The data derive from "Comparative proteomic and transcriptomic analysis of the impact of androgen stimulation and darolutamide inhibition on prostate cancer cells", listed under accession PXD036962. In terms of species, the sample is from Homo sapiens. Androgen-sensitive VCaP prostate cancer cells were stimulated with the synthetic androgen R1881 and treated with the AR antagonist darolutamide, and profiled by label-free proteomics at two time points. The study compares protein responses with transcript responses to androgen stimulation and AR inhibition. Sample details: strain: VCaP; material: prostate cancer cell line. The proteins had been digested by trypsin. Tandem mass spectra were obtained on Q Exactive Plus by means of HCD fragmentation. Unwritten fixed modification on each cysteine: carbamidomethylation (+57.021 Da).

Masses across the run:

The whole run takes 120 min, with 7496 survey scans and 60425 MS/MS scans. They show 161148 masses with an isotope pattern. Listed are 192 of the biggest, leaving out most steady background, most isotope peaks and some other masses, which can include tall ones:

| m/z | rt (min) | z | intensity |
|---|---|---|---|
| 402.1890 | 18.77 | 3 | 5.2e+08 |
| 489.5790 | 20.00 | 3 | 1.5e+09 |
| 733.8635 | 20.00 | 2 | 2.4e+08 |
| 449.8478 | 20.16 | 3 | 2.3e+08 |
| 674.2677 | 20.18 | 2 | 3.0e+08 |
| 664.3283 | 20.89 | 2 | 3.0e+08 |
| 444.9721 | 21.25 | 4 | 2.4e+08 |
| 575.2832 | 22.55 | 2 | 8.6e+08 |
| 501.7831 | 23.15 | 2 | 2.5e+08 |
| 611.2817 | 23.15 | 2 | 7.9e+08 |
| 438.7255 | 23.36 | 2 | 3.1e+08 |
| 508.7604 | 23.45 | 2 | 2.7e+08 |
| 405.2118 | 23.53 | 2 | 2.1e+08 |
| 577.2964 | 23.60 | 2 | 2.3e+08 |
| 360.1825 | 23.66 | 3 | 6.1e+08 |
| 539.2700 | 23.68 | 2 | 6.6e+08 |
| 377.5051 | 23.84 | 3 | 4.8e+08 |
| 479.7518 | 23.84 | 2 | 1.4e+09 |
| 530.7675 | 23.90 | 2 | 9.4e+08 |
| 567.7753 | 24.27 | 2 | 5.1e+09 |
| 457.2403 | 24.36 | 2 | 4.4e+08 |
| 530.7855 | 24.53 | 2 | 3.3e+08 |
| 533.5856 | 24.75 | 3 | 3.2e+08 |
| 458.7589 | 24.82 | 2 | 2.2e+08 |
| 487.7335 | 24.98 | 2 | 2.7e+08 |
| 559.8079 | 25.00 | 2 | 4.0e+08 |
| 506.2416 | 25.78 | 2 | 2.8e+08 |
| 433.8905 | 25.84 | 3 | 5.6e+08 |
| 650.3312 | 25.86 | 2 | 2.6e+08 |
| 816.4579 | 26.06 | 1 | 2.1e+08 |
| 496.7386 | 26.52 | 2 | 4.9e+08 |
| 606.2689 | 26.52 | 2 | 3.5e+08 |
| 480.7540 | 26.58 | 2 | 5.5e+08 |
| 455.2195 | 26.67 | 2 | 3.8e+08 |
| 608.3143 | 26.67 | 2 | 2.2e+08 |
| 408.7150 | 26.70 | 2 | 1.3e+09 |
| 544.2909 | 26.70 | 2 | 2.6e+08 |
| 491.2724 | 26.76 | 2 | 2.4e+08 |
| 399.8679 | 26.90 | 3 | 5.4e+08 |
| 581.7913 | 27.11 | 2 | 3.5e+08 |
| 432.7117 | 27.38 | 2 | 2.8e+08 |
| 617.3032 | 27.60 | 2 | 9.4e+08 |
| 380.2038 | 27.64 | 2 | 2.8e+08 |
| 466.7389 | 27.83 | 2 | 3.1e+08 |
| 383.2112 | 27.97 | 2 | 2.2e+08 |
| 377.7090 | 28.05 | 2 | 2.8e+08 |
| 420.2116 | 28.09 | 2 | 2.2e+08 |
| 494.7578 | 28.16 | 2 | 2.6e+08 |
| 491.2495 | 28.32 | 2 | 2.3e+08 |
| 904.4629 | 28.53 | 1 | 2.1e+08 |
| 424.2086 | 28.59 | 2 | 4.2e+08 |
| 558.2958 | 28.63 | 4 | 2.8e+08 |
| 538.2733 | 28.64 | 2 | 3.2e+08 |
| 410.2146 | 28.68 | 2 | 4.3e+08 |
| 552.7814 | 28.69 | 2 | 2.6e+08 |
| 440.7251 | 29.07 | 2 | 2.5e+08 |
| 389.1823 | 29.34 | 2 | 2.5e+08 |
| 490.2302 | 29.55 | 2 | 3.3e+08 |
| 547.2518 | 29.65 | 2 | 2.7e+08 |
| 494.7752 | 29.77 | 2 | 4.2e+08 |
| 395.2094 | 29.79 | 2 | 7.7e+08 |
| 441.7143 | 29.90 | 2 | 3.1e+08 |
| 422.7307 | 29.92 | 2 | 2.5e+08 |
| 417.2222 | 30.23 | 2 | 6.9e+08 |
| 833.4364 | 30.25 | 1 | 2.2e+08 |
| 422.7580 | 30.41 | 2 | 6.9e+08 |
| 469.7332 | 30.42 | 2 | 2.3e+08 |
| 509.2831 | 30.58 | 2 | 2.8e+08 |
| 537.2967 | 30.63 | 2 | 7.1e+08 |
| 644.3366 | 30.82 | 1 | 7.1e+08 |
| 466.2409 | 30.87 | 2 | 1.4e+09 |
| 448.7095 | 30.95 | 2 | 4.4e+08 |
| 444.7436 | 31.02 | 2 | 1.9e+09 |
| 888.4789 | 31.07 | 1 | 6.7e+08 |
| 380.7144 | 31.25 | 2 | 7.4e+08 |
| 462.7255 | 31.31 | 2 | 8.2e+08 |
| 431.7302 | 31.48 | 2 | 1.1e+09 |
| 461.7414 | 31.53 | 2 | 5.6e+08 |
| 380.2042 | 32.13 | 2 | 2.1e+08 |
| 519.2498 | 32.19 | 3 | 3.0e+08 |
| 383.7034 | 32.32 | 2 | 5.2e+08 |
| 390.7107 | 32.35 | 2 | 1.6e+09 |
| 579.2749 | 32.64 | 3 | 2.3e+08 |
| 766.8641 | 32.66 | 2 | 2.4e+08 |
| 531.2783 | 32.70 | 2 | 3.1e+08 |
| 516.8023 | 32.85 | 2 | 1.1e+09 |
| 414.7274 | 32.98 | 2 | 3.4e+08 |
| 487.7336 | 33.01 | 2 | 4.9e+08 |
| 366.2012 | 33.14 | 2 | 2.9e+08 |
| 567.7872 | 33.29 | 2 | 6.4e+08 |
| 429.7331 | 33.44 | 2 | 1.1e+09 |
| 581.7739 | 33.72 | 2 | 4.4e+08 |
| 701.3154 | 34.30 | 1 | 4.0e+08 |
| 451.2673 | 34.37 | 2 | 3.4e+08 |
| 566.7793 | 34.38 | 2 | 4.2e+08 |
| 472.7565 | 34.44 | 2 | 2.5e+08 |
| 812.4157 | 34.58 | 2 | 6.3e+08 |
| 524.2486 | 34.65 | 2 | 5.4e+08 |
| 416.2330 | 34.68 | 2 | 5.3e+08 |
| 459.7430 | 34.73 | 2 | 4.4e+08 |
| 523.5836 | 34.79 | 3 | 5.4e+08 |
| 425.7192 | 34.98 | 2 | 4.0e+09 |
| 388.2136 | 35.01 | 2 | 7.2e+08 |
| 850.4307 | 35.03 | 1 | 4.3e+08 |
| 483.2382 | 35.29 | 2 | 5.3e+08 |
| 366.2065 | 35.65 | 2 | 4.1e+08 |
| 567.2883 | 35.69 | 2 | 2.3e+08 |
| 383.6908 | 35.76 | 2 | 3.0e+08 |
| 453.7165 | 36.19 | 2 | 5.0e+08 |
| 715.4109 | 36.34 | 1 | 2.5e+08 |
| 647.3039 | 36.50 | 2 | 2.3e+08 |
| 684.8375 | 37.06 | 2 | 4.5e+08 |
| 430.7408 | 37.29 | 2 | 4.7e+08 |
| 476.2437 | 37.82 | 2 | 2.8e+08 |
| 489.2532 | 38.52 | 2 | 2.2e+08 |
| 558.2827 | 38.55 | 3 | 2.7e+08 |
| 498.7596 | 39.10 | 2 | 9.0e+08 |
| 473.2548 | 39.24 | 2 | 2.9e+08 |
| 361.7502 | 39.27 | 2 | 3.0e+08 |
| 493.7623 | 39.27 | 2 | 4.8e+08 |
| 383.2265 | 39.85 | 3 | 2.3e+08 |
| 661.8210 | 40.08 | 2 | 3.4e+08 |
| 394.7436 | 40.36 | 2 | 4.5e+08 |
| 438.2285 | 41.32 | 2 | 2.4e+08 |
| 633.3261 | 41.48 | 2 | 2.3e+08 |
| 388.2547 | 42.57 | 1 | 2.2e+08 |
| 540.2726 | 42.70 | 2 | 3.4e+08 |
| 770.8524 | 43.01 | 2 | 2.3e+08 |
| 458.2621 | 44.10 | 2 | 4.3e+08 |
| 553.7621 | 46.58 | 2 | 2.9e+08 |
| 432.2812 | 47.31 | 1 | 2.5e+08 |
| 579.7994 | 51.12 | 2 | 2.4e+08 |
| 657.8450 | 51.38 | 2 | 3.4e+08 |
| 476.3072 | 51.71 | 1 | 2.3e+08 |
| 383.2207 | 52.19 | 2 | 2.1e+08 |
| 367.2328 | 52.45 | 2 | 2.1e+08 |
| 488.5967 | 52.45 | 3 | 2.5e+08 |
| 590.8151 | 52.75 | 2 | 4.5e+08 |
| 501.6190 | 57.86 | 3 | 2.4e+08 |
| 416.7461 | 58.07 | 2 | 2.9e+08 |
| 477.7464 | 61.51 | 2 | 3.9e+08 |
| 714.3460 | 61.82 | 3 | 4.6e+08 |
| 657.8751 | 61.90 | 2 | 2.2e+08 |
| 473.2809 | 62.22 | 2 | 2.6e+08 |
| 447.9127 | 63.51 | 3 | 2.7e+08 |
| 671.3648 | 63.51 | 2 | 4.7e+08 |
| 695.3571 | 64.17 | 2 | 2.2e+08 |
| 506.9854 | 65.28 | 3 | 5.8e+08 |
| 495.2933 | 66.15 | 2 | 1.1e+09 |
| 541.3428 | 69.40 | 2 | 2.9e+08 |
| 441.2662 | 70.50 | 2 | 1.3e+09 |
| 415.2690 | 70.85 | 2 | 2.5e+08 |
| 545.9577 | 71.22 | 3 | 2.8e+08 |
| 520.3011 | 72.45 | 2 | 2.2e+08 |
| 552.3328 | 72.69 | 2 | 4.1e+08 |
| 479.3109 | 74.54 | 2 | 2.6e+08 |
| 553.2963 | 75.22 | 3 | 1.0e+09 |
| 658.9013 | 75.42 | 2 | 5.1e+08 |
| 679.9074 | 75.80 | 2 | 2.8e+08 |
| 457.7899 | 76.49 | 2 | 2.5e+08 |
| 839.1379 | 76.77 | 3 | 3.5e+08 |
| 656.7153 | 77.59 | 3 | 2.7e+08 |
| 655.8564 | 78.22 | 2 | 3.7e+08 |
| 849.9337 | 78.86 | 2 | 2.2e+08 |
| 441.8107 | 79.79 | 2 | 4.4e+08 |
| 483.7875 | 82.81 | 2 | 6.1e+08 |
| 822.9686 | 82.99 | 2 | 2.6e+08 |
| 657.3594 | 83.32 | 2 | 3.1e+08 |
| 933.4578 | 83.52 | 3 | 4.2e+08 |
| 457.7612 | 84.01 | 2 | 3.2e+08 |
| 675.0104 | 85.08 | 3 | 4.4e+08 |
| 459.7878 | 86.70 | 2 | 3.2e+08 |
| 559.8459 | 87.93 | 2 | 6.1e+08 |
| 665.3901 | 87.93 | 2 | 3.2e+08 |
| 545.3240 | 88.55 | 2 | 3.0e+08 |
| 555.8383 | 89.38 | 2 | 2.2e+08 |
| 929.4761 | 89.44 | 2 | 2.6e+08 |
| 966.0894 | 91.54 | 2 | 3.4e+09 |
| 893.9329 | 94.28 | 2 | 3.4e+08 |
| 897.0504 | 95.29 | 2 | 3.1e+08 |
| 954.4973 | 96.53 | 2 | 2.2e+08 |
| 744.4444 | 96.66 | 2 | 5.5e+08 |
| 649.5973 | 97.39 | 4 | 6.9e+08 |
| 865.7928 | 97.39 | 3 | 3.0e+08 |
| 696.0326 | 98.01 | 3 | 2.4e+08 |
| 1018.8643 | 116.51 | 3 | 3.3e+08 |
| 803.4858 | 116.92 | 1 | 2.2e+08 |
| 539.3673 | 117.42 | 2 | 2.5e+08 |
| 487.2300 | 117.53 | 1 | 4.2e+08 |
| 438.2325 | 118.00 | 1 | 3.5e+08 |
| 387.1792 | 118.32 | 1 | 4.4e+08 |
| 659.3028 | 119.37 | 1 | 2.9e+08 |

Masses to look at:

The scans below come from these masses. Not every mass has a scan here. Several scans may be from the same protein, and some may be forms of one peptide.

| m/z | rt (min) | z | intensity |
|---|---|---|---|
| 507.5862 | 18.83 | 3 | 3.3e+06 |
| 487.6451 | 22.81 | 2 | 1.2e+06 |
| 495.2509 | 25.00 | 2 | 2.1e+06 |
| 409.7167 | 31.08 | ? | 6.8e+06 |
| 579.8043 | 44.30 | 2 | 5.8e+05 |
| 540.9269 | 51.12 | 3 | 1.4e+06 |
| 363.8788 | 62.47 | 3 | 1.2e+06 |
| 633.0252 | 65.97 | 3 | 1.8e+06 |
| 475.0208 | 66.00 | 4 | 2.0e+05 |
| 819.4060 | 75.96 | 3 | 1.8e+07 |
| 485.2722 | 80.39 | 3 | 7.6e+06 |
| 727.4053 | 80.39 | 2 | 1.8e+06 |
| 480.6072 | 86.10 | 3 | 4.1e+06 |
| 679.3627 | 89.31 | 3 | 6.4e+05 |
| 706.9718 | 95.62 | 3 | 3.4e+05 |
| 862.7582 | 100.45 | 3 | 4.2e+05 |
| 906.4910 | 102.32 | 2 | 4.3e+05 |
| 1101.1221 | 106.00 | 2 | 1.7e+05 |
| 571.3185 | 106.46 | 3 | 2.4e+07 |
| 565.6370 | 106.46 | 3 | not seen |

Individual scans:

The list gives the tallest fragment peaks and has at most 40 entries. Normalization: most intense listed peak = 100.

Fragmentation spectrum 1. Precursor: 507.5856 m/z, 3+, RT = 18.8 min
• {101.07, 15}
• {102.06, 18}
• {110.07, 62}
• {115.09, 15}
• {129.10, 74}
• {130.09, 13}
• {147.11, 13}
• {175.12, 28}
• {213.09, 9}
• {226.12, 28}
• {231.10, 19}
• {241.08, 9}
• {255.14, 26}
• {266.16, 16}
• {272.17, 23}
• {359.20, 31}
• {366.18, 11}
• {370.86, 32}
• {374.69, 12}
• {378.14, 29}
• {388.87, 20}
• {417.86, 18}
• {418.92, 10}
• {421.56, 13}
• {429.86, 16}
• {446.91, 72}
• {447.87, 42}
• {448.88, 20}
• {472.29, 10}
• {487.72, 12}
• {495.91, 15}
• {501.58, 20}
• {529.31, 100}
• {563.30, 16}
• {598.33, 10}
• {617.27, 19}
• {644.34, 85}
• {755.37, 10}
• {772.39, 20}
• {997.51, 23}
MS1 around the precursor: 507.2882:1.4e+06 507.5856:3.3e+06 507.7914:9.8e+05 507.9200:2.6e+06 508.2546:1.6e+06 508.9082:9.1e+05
Peptide: EEHKPQQN[Deamidated]GISPR
Match probability: 0.99
Protein: Ubiquitin carboxyl-terminal hydrolase 13 (USP13, Q92995)
Fragment ions:
175.12	y1 +R
272.17	y2 +P
359.20	y3 +S
472.29	y4 +I
529.31	y5 +G
644.34	y6 +N[Deamidated]
772.39	y7 +Q
997.51	y9 +PQ
563.30	y10(2+) +K
421.56	y11(3+) +H
255.14	y2-17
755.37	y7-17
241.08	b2-18
378.14	b3-18
366.18	b6-18(2+)
487.72	b8-18(2+)
102.06	a1
231.10	a2
501.58	precursor-18(3+)
226.12	internal PQ
266.16	internal HK
101.07	imm. Q
110.07	imm. H

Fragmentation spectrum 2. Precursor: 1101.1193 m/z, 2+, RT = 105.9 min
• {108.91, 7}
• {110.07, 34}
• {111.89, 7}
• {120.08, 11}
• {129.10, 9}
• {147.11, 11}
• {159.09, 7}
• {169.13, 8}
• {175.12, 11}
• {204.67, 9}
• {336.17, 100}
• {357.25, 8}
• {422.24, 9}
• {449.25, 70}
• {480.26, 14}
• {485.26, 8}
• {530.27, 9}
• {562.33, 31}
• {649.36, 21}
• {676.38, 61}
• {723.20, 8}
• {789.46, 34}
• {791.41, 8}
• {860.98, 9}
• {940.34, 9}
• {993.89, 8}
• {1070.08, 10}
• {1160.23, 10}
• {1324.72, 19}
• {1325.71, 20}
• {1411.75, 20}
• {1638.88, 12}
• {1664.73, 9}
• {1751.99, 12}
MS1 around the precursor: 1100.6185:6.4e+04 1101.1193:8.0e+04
Peptide: no peptide assigned

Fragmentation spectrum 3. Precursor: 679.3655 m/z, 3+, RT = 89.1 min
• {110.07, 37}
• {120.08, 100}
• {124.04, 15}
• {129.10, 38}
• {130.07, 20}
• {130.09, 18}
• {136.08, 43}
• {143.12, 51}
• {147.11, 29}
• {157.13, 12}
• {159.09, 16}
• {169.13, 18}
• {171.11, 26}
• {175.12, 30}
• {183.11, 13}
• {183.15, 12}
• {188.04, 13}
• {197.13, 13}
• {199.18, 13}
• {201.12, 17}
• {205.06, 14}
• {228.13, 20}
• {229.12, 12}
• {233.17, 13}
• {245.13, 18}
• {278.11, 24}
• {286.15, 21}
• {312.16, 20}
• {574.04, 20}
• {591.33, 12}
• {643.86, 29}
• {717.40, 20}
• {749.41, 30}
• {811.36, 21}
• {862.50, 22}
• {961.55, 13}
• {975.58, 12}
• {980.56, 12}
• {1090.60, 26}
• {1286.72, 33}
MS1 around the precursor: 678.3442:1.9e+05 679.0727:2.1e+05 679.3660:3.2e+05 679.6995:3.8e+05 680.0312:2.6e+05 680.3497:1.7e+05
Peptide: GLGM[Oxidation]EVFPVDLIYRPWK
Match probability: 0.99
Protein: CCR4-NOT transcription complex subunit 1 (CNOT1, A5YKK6)
Fragment ions:
147.11	y1 +K
749.41	y5
862.50	y6 +I
975.58	y7 +L
1090.60	y8 +D
1286.72	y10 +PV
643.86	y10(2+)
717.40	y11(2+) +F
171.11	b2 +GL
228.13	b3 +G
129.10	y1-18
130.09	y1-17
143.12	a2
169.13	internal PV-28
197.13	internal PV
201.12	internal EV-28
205.06	internal GM[Oxidation]
229.12	internal EV
245.13	internal FP
312.16	internal PVD
120.08	imm. F
136.08	imm. Y
159.09	imm. W

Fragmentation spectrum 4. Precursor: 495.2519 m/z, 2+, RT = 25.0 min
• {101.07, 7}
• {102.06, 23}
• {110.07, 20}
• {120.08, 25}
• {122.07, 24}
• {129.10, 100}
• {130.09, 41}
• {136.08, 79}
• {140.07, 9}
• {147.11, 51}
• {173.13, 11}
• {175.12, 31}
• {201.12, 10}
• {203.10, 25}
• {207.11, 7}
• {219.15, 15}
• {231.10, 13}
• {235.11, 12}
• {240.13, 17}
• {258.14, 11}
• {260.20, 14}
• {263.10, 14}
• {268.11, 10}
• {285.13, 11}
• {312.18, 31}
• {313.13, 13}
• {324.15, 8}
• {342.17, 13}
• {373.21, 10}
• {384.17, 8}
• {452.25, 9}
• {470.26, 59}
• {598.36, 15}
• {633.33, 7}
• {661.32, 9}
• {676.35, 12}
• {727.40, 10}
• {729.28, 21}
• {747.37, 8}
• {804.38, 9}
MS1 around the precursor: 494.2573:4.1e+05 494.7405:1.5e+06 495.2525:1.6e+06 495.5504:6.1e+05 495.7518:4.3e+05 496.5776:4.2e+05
Peptide: [Formyl]-AYEKPPEK
Match probability: 0.90
Protein: Interleukin enhancer-binding factor 2 (ILF2, Q12905)
Fragment ions:
147.11	y1 +K
373.21	y3 +PE
470.26	y4 +P
598.36	y5 +K
727.40	y6 +E
263.10	b2 +[Formyl]-AY
129.10	y1-18
130.09	y1-17
258.14	y2-18
452.25	y4-18
235.11	a2
324.15	internal PPE
102.06	imm. E
136.08	imm. Y

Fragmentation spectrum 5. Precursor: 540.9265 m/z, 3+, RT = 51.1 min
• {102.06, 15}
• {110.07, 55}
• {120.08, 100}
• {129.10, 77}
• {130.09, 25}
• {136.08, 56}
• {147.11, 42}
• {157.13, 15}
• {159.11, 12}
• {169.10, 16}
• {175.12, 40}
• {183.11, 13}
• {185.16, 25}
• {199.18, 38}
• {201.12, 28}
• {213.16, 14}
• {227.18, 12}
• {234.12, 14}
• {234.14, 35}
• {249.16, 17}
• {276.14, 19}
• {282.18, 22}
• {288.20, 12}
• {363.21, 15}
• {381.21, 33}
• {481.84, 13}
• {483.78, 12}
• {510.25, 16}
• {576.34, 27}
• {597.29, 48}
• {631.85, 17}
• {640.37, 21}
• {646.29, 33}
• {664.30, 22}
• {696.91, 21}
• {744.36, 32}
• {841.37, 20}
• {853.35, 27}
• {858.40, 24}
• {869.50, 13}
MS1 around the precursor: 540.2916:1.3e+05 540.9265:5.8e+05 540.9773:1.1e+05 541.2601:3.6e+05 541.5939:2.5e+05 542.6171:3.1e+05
Peptide: [Formyl]-KHPDASVNFSEFSK
Match probability: 0.80
Protein: High mobility group protein B1 (HMGB1, P09429), if the peptide is right
Fragment ions:
147.11	y1 +K
234.14	y2 +S
381.21	y3 +F
510.25	y4 +E
597.29	y5 +S
744.36	y6 +F
858.40	y7 +N
664.30	b6
130.09	y1-17
841.37	y7-17
276.14	b2-18
646.29	b6-18
129.10	a1
363.21	a3
102.06	imm. E
110.07	imm. H
120.08	imm. F

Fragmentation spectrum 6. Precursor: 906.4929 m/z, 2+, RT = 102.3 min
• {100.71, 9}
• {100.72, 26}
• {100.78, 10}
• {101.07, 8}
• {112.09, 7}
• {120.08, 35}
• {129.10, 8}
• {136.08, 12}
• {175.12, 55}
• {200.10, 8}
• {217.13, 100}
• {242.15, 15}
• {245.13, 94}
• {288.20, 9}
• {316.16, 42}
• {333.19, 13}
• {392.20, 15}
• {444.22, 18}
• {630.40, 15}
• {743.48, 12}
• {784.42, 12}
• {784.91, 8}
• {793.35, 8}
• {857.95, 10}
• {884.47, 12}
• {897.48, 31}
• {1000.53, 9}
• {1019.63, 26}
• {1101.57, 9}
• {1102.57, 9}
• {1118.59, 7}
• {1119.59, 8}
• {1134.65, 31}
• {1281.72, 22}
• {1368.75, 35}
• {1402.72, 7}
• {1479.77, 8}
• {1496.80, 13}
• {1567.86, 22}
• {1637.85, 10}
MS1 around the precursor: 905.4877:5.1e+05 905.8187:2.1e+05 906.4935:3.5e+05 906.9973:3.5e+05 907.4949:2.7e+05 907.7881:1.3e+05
Peptide: PFAQSFDIYLTQILR
Match probability: 0.99
Protein: Nipped-B-like protein (NIPBL, Q6KC79)
Fragment ions:
175.12	y1 +R
288.20	y2 +L
630.40	y5 +TQI
743.48	y6 +L
1019.63	y8 +IY
1134.65	y9 +D
1281.72	y10 +F
1368.75	y11 +S
1496.80	y12 +Q
1567.86	y13 +A
784.42	y13(2+)
857.95	y14(2+) +F
245.13	b2 +PF
316.16	b3 +A
444.22	b4 +Q
793.35	b7 +SFD
1637.85	b14
1479.77	y12-17
217.13	a2
897.48	precursor-18(2+)
200.10	internal AQ
242.15	internal QI
101.07	imm. Q
112.09	imm. R-17
120.08	imm. F
136.08	imm. Y

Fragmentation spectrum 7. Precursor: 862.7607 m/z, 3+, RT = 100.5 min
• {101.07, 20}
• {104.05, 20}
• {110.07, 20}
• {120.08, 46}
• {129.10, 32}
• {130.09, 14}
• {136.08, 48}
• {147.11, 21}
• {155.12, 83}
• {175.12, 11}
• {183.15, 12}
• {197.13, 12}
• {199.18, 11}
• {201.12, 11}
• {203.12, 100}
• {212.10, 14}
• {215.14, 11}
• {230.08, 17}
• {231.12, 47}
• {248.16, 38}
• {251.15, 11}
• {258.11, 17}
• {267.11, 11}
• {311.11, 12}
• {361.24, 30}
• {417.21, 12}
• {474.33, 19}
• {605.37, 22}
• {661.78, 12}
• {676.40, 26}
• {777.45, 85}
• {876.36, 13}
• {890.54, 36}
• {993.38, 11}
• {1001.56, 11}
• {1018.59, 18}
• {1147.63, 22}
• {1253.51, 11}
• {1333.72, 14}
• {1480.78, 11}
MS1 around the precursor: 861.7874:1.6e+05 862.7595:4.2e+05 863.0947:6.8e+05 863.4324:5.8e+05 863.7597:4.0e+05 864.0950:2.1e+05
Peptide: VMYM[Oxidation]GEEHLFSVEQITAMLLTK
Match probability: 0.95
Protein: Heat shock protein 105 kDa (HSPH1, Q92598)
Fragment ions:
147.11	y1 +K
248.16	y2 +T
361.24	y3 +L
474.33	y4 +L
605.37	y5 +M
676.40	y6 +A
777.45	y7 +T
890.54	y8 +I
1018.59	y9 +Q
231.12	b2 +VM
993.38	b8
129.10	y1-18
130.09	y1-17
661.78	b11-18(2+)
203.12	a2
197.13	internal IT-18
215.14	internal IT
251.15	internal HL
258.11	internal EQ
311.11	internal YM[Oxidation]
417.21	internal ITAM
101.07	imm. Q
104.05	imm. M
110.07	imm. H
120.08	imm. F
136.08	imm. Y

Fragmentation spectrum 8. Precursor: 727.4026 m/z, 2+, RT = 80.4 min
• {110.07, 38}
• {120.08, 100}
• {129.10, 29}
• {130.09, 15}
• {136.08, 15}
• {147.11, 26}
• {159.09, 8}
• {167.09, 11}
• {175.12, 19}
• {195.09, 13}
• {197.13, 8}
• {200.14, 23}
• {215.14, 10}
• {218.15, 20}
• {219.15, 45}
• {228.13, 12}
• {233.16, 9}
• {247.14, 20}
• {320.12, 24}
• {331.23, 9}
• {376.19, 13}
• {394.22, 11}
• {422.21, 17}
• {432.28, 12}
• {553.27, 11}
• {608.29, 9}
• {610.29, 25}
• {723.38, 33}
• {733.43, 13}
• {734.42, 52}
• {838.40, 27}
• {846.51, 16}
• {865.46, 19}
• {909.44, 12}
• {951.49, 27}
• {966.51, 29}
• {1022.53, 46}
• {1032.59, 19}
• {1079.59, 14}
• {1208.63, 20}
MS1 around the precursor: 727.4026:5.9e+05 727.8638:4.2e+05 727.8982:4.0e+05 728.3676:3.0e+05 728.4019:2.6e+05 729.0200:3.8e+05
Peptide: NLGHWLGMITLAK
Match probability: 0.99
Protein: CCR4-NOT transcription complex subunit 1 (CNOT1, A5YKK6)
Fragment ions:
147.11	y1 +K
218.15	y2 +A
331.23	y3 +L
432.28	y4 +T
733.43	y7 +GMI
846.51	y8 +L
1032.59	y9 +W
228.13	b2 +NL
422.21	b4 +GH
608.29	b5 +W
909.44	b8 +LGM
1022.53	b9 +I
129.10	y1-18
130.09	y1-17
200.14	a2
394.22	a4
110.07	imm. H
159.09	imm. W
Probable co-eluting peptide: GDFIALDLGGSSFR/2 at m/z 727.87, with y1 175.12, b3 320.12, y5 553.27, y6 610.29, y7 723.38, y8 838.40, y9 951.49

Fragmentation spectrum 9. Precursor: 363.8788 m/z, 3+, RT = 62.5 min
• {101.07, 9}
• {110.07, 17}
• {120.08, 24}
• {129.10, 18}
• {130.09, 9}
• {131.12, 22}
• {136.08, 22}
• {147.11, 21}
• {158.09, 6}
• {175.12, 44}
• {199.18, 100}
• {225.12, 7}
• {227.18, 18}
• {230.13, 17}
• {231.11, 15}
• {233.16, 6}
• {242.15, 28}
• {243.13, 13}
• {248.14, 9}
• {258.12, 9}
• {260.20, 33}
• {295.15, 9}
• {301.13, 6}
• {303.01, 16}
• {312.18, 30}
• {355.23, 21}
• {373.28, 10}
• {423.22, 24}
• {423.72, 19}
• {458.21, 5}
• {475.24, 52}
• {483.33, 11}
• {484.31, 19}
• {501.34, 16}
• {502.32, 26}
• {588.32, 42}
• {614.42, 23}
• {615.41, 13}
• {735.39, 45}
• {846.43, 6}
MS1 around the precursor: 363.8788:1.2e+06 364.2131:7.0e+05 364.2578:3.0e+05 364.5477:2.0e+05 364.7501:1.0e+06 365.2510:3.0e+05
Peptide: LLQFLYHR
Match probability: 0.99
Protein: Bridge-like lipid transfer protein family member 2 (BLTP2, Q14667)
Fragment ions:
175.12	y1 +R
312.18	y2 +H
475.24	y3 +Y
588.32	y4 +L
735.39	y5 +F
227.18	b2 +LL
355.23	b3 +Q
158.09	y1-17
295.15	y2-17
458.21	y3-17
846.43	y6-17
423.72	y6-17(2+)
199.18	a2
242.15	internal LQ
301.13	internal YH
101.07	imm. Q
110.07	imm. H
120.08	imm. F
136.08	imm. Y

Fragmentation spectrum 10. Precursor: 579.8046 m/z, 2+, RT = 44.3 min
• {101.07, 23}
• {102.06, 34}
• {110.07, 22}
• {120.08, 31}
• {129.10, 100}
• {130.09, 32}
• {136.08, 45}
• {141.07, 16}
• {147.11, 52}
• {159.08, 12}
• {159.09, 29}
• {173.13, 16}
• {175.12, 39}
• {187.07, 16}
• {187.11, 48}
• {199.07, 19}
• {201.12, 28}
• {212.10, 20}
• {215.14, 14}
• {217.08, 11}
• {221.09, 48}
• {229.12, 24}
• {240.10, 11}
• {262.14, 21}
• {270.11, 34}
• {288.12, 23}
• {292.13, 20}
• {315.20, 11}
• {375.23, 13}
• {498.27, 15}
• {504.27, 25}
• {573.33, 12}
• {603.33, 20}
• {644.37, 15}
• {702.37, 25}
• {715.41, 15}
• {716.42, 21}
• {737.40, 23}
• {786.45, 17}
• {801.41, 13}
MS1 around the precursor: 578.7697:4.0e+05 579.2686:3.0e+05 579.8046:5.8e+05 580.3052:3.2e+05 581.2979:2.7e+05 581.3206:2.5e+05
Peptide: ADQQLVEIDK
Match probability: 0.99
Protein: Nipped-B-like protein (NIPBL, Q6KC79)
Fragment ions:
147.11	y1 +K
262.14	y2 +D
375.23	y3 +I
504.27	y4 +E
603.33	y5 +V
716.42	y6 +L
187.07	b2 +AD
129.10	y1-18
130.09	y1-17
159.08	a2
101.07	imm. Q
102.06	imm. E

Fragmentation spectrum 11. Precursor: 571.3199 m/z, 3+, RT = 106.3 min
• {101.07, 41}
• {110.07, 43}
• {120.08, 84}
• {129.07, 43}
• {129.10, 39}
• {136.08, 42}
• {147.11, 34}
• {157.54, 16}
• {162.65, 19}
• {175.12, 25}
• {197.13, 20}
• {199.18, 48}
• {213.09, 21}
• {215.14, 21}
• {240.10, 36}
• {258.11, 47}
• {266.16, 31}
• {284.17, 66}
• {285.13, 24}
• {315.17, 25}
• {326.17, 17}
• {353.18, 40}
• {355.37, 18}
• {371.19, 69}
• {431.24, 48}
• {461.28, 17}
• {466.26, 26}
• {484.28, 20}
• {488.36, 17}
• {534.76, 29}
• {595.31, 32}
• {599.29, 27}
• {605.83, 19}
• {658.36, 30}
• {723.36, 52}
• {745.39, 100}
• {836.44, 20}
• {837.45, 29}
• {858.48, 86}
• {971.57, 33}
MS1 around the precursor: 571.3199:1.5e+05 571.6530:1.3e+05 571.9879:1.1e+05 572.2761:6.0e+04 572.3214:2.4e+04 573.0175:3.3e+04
Peptide: QEIIEQLLSNIFHK
Match probability: 0.99
Protein: Serine/threonine-protein phosphatase 6 regulatory subunit 3 (PPP6R3, Q5H9R7)
Fragment ions:
147.11	y1 +K
284.17	y2 +H
431.24	y3 +F
658.36	y5 +NI
745.39	y6 +S
858.48	y7 +L
971.57	y8 +L
258.11	b2 +QE
371.19	b3 +I
484.28	b4 +I
129.10	y1-18
266.16	y2-18
605.83	y10-18(2+)
240.10	b2-18
353.18	b3-18
466.26	b4-18
595.31	b5-18
101.07	a1
285.13	internal FH
315.17	internal LSN
110.07	imm. H
120.08	imm. F

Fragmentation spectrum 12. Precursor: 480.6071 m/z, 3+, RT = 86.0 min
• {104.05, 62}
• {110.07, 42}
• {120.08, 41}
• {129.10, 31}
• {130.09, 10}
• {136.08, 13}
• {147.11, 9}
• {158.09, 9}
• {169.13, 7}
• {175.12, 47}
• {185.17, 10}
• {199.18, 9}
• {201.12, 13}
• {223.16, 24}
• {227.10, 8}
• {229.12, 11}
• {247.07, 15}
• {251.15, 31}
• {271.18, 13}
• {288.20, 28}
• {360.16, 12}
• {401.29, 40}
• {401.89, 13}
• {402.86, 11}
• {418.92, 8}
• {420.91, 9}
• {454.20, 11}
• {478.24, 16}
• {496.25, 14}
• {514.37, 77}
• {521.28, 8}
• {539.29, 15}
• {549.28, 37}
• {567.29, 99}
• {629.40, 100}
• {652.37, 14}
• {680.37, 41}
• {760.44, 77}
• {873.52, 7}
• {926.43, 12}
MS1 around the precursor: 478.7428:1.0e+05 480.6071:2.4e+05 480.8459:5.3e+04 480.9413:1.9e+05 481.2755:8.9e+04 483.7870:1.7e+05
Peptide: HIGTSAIMDLLLR
Match probability: 0.90
Other candidates: HIGTSALMDLLLR, probability 0.10
The sequence fits with Ile and with Leu.
Protein: Serine/threonine-protein phosphatase 6 regulatory subunit 3 (PPP6R3, Q5H9R7) (or a close relative)
Fragment ions (first sequence):
175.12	y1 +R
288.20	y2 +L
401.29	y3 +L
514.37	y4 +L
629.40	y5 +D
760.44	y6 +M
873.52	y7 +I
251.15	b2 +HI
496.25	b5 +GTS
567.29	b6 +A
680.37	b7 +I
926.43	b9 +MD
158.09	y1-17
271.18	y2-17
478.24	b5-18
549.28	b6-18
223.16	a2
539.29	a6
652.37	a7
201.12	internal DL-28
229.12	internal DL
247.07	internal MD
360.16	internal IMD
104.05	imm. M
110.07	imm. H

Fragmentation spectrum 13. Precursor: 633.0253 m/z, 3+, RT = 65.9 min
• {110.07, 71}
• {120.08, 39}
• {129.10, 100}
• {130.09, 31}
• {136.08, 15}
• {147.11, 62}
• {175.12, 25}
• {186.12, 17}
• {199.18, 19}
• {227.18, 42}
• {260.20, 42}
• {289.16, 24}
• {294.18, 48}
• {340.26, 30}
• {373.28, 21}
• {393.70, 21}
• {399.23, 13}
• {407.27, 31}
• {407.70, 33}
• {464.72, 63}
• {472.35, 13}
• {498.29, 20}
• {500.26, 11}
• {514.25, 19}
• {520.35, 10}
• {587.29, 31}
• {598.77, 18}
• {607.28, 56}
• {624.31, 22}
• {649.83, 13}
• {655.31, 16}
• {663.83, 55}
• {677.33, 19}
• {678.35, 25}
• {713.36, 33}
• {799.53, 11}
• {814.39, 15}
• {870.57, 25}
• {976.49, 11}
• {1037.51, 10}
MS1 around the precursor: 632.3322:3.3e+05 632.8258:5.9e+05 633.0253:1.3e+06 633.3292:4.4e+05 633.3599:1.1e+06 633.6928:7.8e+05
Peptide: KGTMTTGHNVADLVVILK
Match probability: 0.99
Protein: Interleukin enhancer-binding factor 2 (ILF2, Q12905)
Fragment ions:
147.11	y1 +K
260.20	y2 +L
373.28	y3 +I
472.35	y4 +V
799.53	y7 +DLV
870.57	y8 +A
186.12	b2 +KG
677.33	b7
814.39	b8 +H
407.70	b8(2+)
464.72	b9(2+) +N
514.25	b10(2+) +V
607.28	b12(2+) +AD
663.83	b13(2+) +L
713.36	b14(2+) +V
129.10	y1-18
130.09	y1-17
598.77	b12-17(2+)
655.31	b13-17(2+)
199.18	internal IL-28
227.18	internal IL
399.23	internal VADL
110.07	imm. H
Probable co-eluting peptide: RAPFDLFENR/2 at m/z 632.83, with y1 175.12, y2 289.16, b5 587.29, y5 678.35, b8 976.49, y8 1037.51

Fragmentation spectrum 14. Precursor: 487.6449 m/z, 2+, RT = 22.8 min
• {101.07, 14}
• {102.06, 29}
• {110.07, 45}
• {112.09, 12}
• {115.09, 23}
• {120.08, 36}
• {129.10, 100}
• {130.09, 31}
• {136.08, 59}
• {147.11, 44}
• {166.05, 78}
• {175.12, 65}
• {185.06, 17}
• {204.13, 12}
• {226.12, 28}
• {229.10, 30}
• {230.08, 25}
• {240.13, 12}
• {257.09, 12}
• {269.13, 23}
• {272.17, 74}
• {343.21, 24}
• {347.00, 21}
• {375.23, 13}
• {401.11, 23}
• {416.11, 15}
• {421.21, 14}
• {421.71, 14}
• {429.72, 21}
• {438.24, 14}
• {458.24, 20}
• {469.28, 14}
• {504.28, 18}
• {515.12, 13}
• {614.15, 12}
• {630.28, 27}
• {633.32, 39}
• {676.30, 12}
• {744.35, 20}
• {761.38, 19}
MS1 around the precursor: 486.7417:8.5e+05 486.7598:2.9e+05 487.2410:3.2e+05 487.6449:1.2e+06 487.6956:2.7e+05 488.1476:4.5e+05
Peptide: no reliable match

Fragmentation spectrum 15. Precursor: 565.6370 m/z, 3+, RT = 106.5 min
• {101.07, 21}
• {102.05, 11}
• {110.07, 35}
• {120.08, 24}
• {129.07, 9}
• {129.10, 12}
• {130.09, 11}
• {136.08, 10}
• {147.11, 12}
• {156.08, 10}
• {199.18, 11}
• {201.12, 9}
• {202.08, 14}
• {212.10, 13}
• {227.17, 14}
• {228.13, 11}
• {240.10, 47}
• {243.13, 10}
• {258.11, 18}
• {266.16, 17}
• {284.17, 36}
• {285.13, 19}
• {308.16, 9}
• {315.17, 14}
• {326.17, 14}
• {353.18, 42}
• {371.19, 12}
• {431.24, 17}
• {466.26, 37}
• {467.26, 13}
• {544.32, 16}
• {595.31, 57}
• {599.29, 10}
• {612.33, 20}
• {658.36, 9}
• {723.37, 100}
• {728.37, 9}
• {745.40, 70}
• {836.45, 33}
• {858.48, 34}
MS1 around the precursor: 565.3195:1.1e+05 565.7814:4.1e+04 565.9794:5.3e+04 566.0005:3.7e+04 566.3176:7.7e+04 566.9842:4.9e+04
Against scan 11, this peptide measures about 17.05 Da lighter. Recurring here: scan 11's y1, y2, y3, y5, y6 and y7.
Peptide: [Gln->pyro-Glu]-QEIIEQLLSNIFHK
Match probability: 0.90
Protein: Serine/threonine-protein phosphatase 6 regulatory subunit 3 (PPP6R3, Q5H9R7)
Fragment ions:
147.11	y1 +K
284.17	y2 +H
431.24	y3 +F
544.32	y4 +I
658.36	y5 +N
745.40	y6 +S
858.48	y7 +L
129.10	y1-18
130.09	y1-17
266.16	y2-18
728.37	y6-17
326.17	a3
315.17	internal LSN
353.18	internal IEQ-18
371.19	internal IEQ
101.07	imm. Q
102.05	imm. E
110.07	imm. H
120.08	imm. F

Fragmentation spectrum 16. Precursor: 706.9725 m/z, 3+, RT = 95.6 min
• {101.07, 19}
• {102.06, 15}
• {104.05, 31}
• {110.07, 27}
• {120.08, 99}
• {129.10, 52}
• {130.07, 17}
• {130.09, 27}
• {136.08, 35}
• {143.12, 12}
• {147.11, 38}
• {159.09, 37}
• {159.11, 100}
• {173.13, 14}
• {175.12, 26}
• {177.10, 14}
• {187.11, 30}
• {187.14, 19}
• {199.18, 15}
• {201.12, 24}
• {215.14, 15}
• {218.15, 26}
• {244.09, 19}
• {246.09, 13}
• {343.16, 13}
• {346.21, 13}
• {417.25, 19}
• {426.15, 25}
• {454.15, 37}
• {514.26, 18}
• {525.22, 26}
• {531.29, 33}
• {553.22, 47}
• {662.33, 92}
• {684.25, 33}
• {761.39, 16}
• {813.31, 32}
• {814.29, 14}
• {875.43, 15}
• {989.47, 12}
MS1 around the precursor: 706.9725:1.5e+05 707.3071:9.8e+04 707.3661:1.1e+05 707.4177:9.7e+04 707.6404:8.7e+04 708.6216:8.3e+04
Peptide: SVNEVMEWMNNVMNAQAK, carrying an aluminium ion in place of three protons (+23.958 Da) at an undetermined site
Match probability: 0.90
Protein: Heat shock protein 105 kDa (HSPH1, Q92598)
Fragment ions:
147.11	y1 +K
218.15	y2 +A
346.21	y3 +Q
417.25	y4 +A
531.29	y5 +N
662.33	y6 +M
761.39	y7 +V
875.43	y8 +N
989.47	y9 +N
187.11	b2 +SV
454.15	b4 +NE[Cation:Al]
553.22	b5 +V
684.25	b6 +M
813.31	b7 +E
129.10	y1-18
130.09	y1-17
201.12	y2-17
514.26	y5-17
159.11	a2
426.15	a4
525.22	a5
246.09	internal MN
101.07	imm. Q
102.06	imm. E
104.05	imm. M
159.09	imm. W

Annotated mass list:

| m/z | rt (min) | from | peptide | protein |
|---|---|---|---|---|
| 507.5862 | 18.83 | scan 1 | EEHKPQQN[Deamidated]GISPR | USP13 |
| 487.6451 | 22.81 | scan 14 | not assigned | - |
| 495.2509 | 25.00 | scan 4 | [Formyl]-AYEKPPEK | ILF2 |
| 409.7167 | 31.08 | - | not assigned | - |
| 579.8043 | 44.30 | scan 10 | ADQQLVEIDK | NIPBL |
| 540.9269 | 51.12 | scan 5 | [Formyl]-KHPDASVNFSEFSK (uncertain) | HMGB1, if the peptide is right |
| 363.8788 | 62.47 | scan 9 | LLQFLYHR | BLTP2 |
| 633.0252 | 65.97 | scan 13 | KGTMTTGHNVADLVVILK | ILF2 |
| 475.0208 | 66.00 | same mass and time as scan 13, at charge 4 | KGTMTTGHNVADLVVILK | ILF2 |
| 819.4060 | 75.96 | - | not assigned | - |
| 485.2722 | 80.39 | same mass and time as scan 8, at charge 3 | NLGHWLGMITLAK | CNOT1 |
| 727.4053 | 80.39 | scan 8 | NLGHWLGMITLAK | CNOT1 |
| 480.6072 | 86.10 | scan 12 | HIGTSAIMDLLLR | PPP6R3 (or a close relative) |
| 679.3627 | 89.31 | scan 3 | GLGM[Oxidation]EVFPVDLIYRPWK | CNOT1 |
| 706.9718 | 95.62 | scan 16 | SVNEVMEWMNNVMNAQAK and an aluminium ion in place of three protons (+23.958 Da), position not fixed by the fragments | HSPH1 |
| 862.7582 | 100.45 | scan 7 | VMYM[Oxidation]GEEHLFSVEQITAMLLTK | HSPH1 |
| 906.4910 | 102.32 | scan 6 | PFAQSFDIYLTQILR | NIPBL |
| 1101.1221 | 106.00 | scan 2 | not assigned | - |
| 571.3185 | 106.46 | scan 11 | QEIIEQLLSNIFHK | PPP6R3 |
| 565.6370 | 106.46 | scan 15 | [Gln->pyro-Glu]-QEIIEQLLSNIFHK | PPP6R3 |

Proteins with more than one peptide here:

- Scans 3 and 8: 2 peptides of CCR4-NOT transcription complex subunit 1 (CNOT1, A5YKK6). These scans cover residues 384-400 and 1194-1206 of its 2376 residues.
- Scans 4 and 13: 2 peptides of Interleukin enhancer-binding factor 2 (ILF2, Q12905). These scans cover residues 110-127 and 357-364 of its 390 residues.
- Scans 6 and 10: 2 peptides of Nipped-B-like protein (NIPBL, Q6KC79). These scans cover residues 1765-1779 and 2338-2347 of its 2804 residues.
- Scans 7 and 16: 2 peptides of Heat shock protein 105 kDa (HSPH1, Q92598). These scans cover residues 103-124 and 754-771 of its 858 residues.
- Scans 11, 12 and 15: 2 peptides of Serine/threonine-protein phosphatase 6 regulatory subunit 3 (PPP6R3, Q5H9R7). These scans cover residues 156-168 and 245-258 of its 873 residues. 1 of the peptides could also come from a close relative.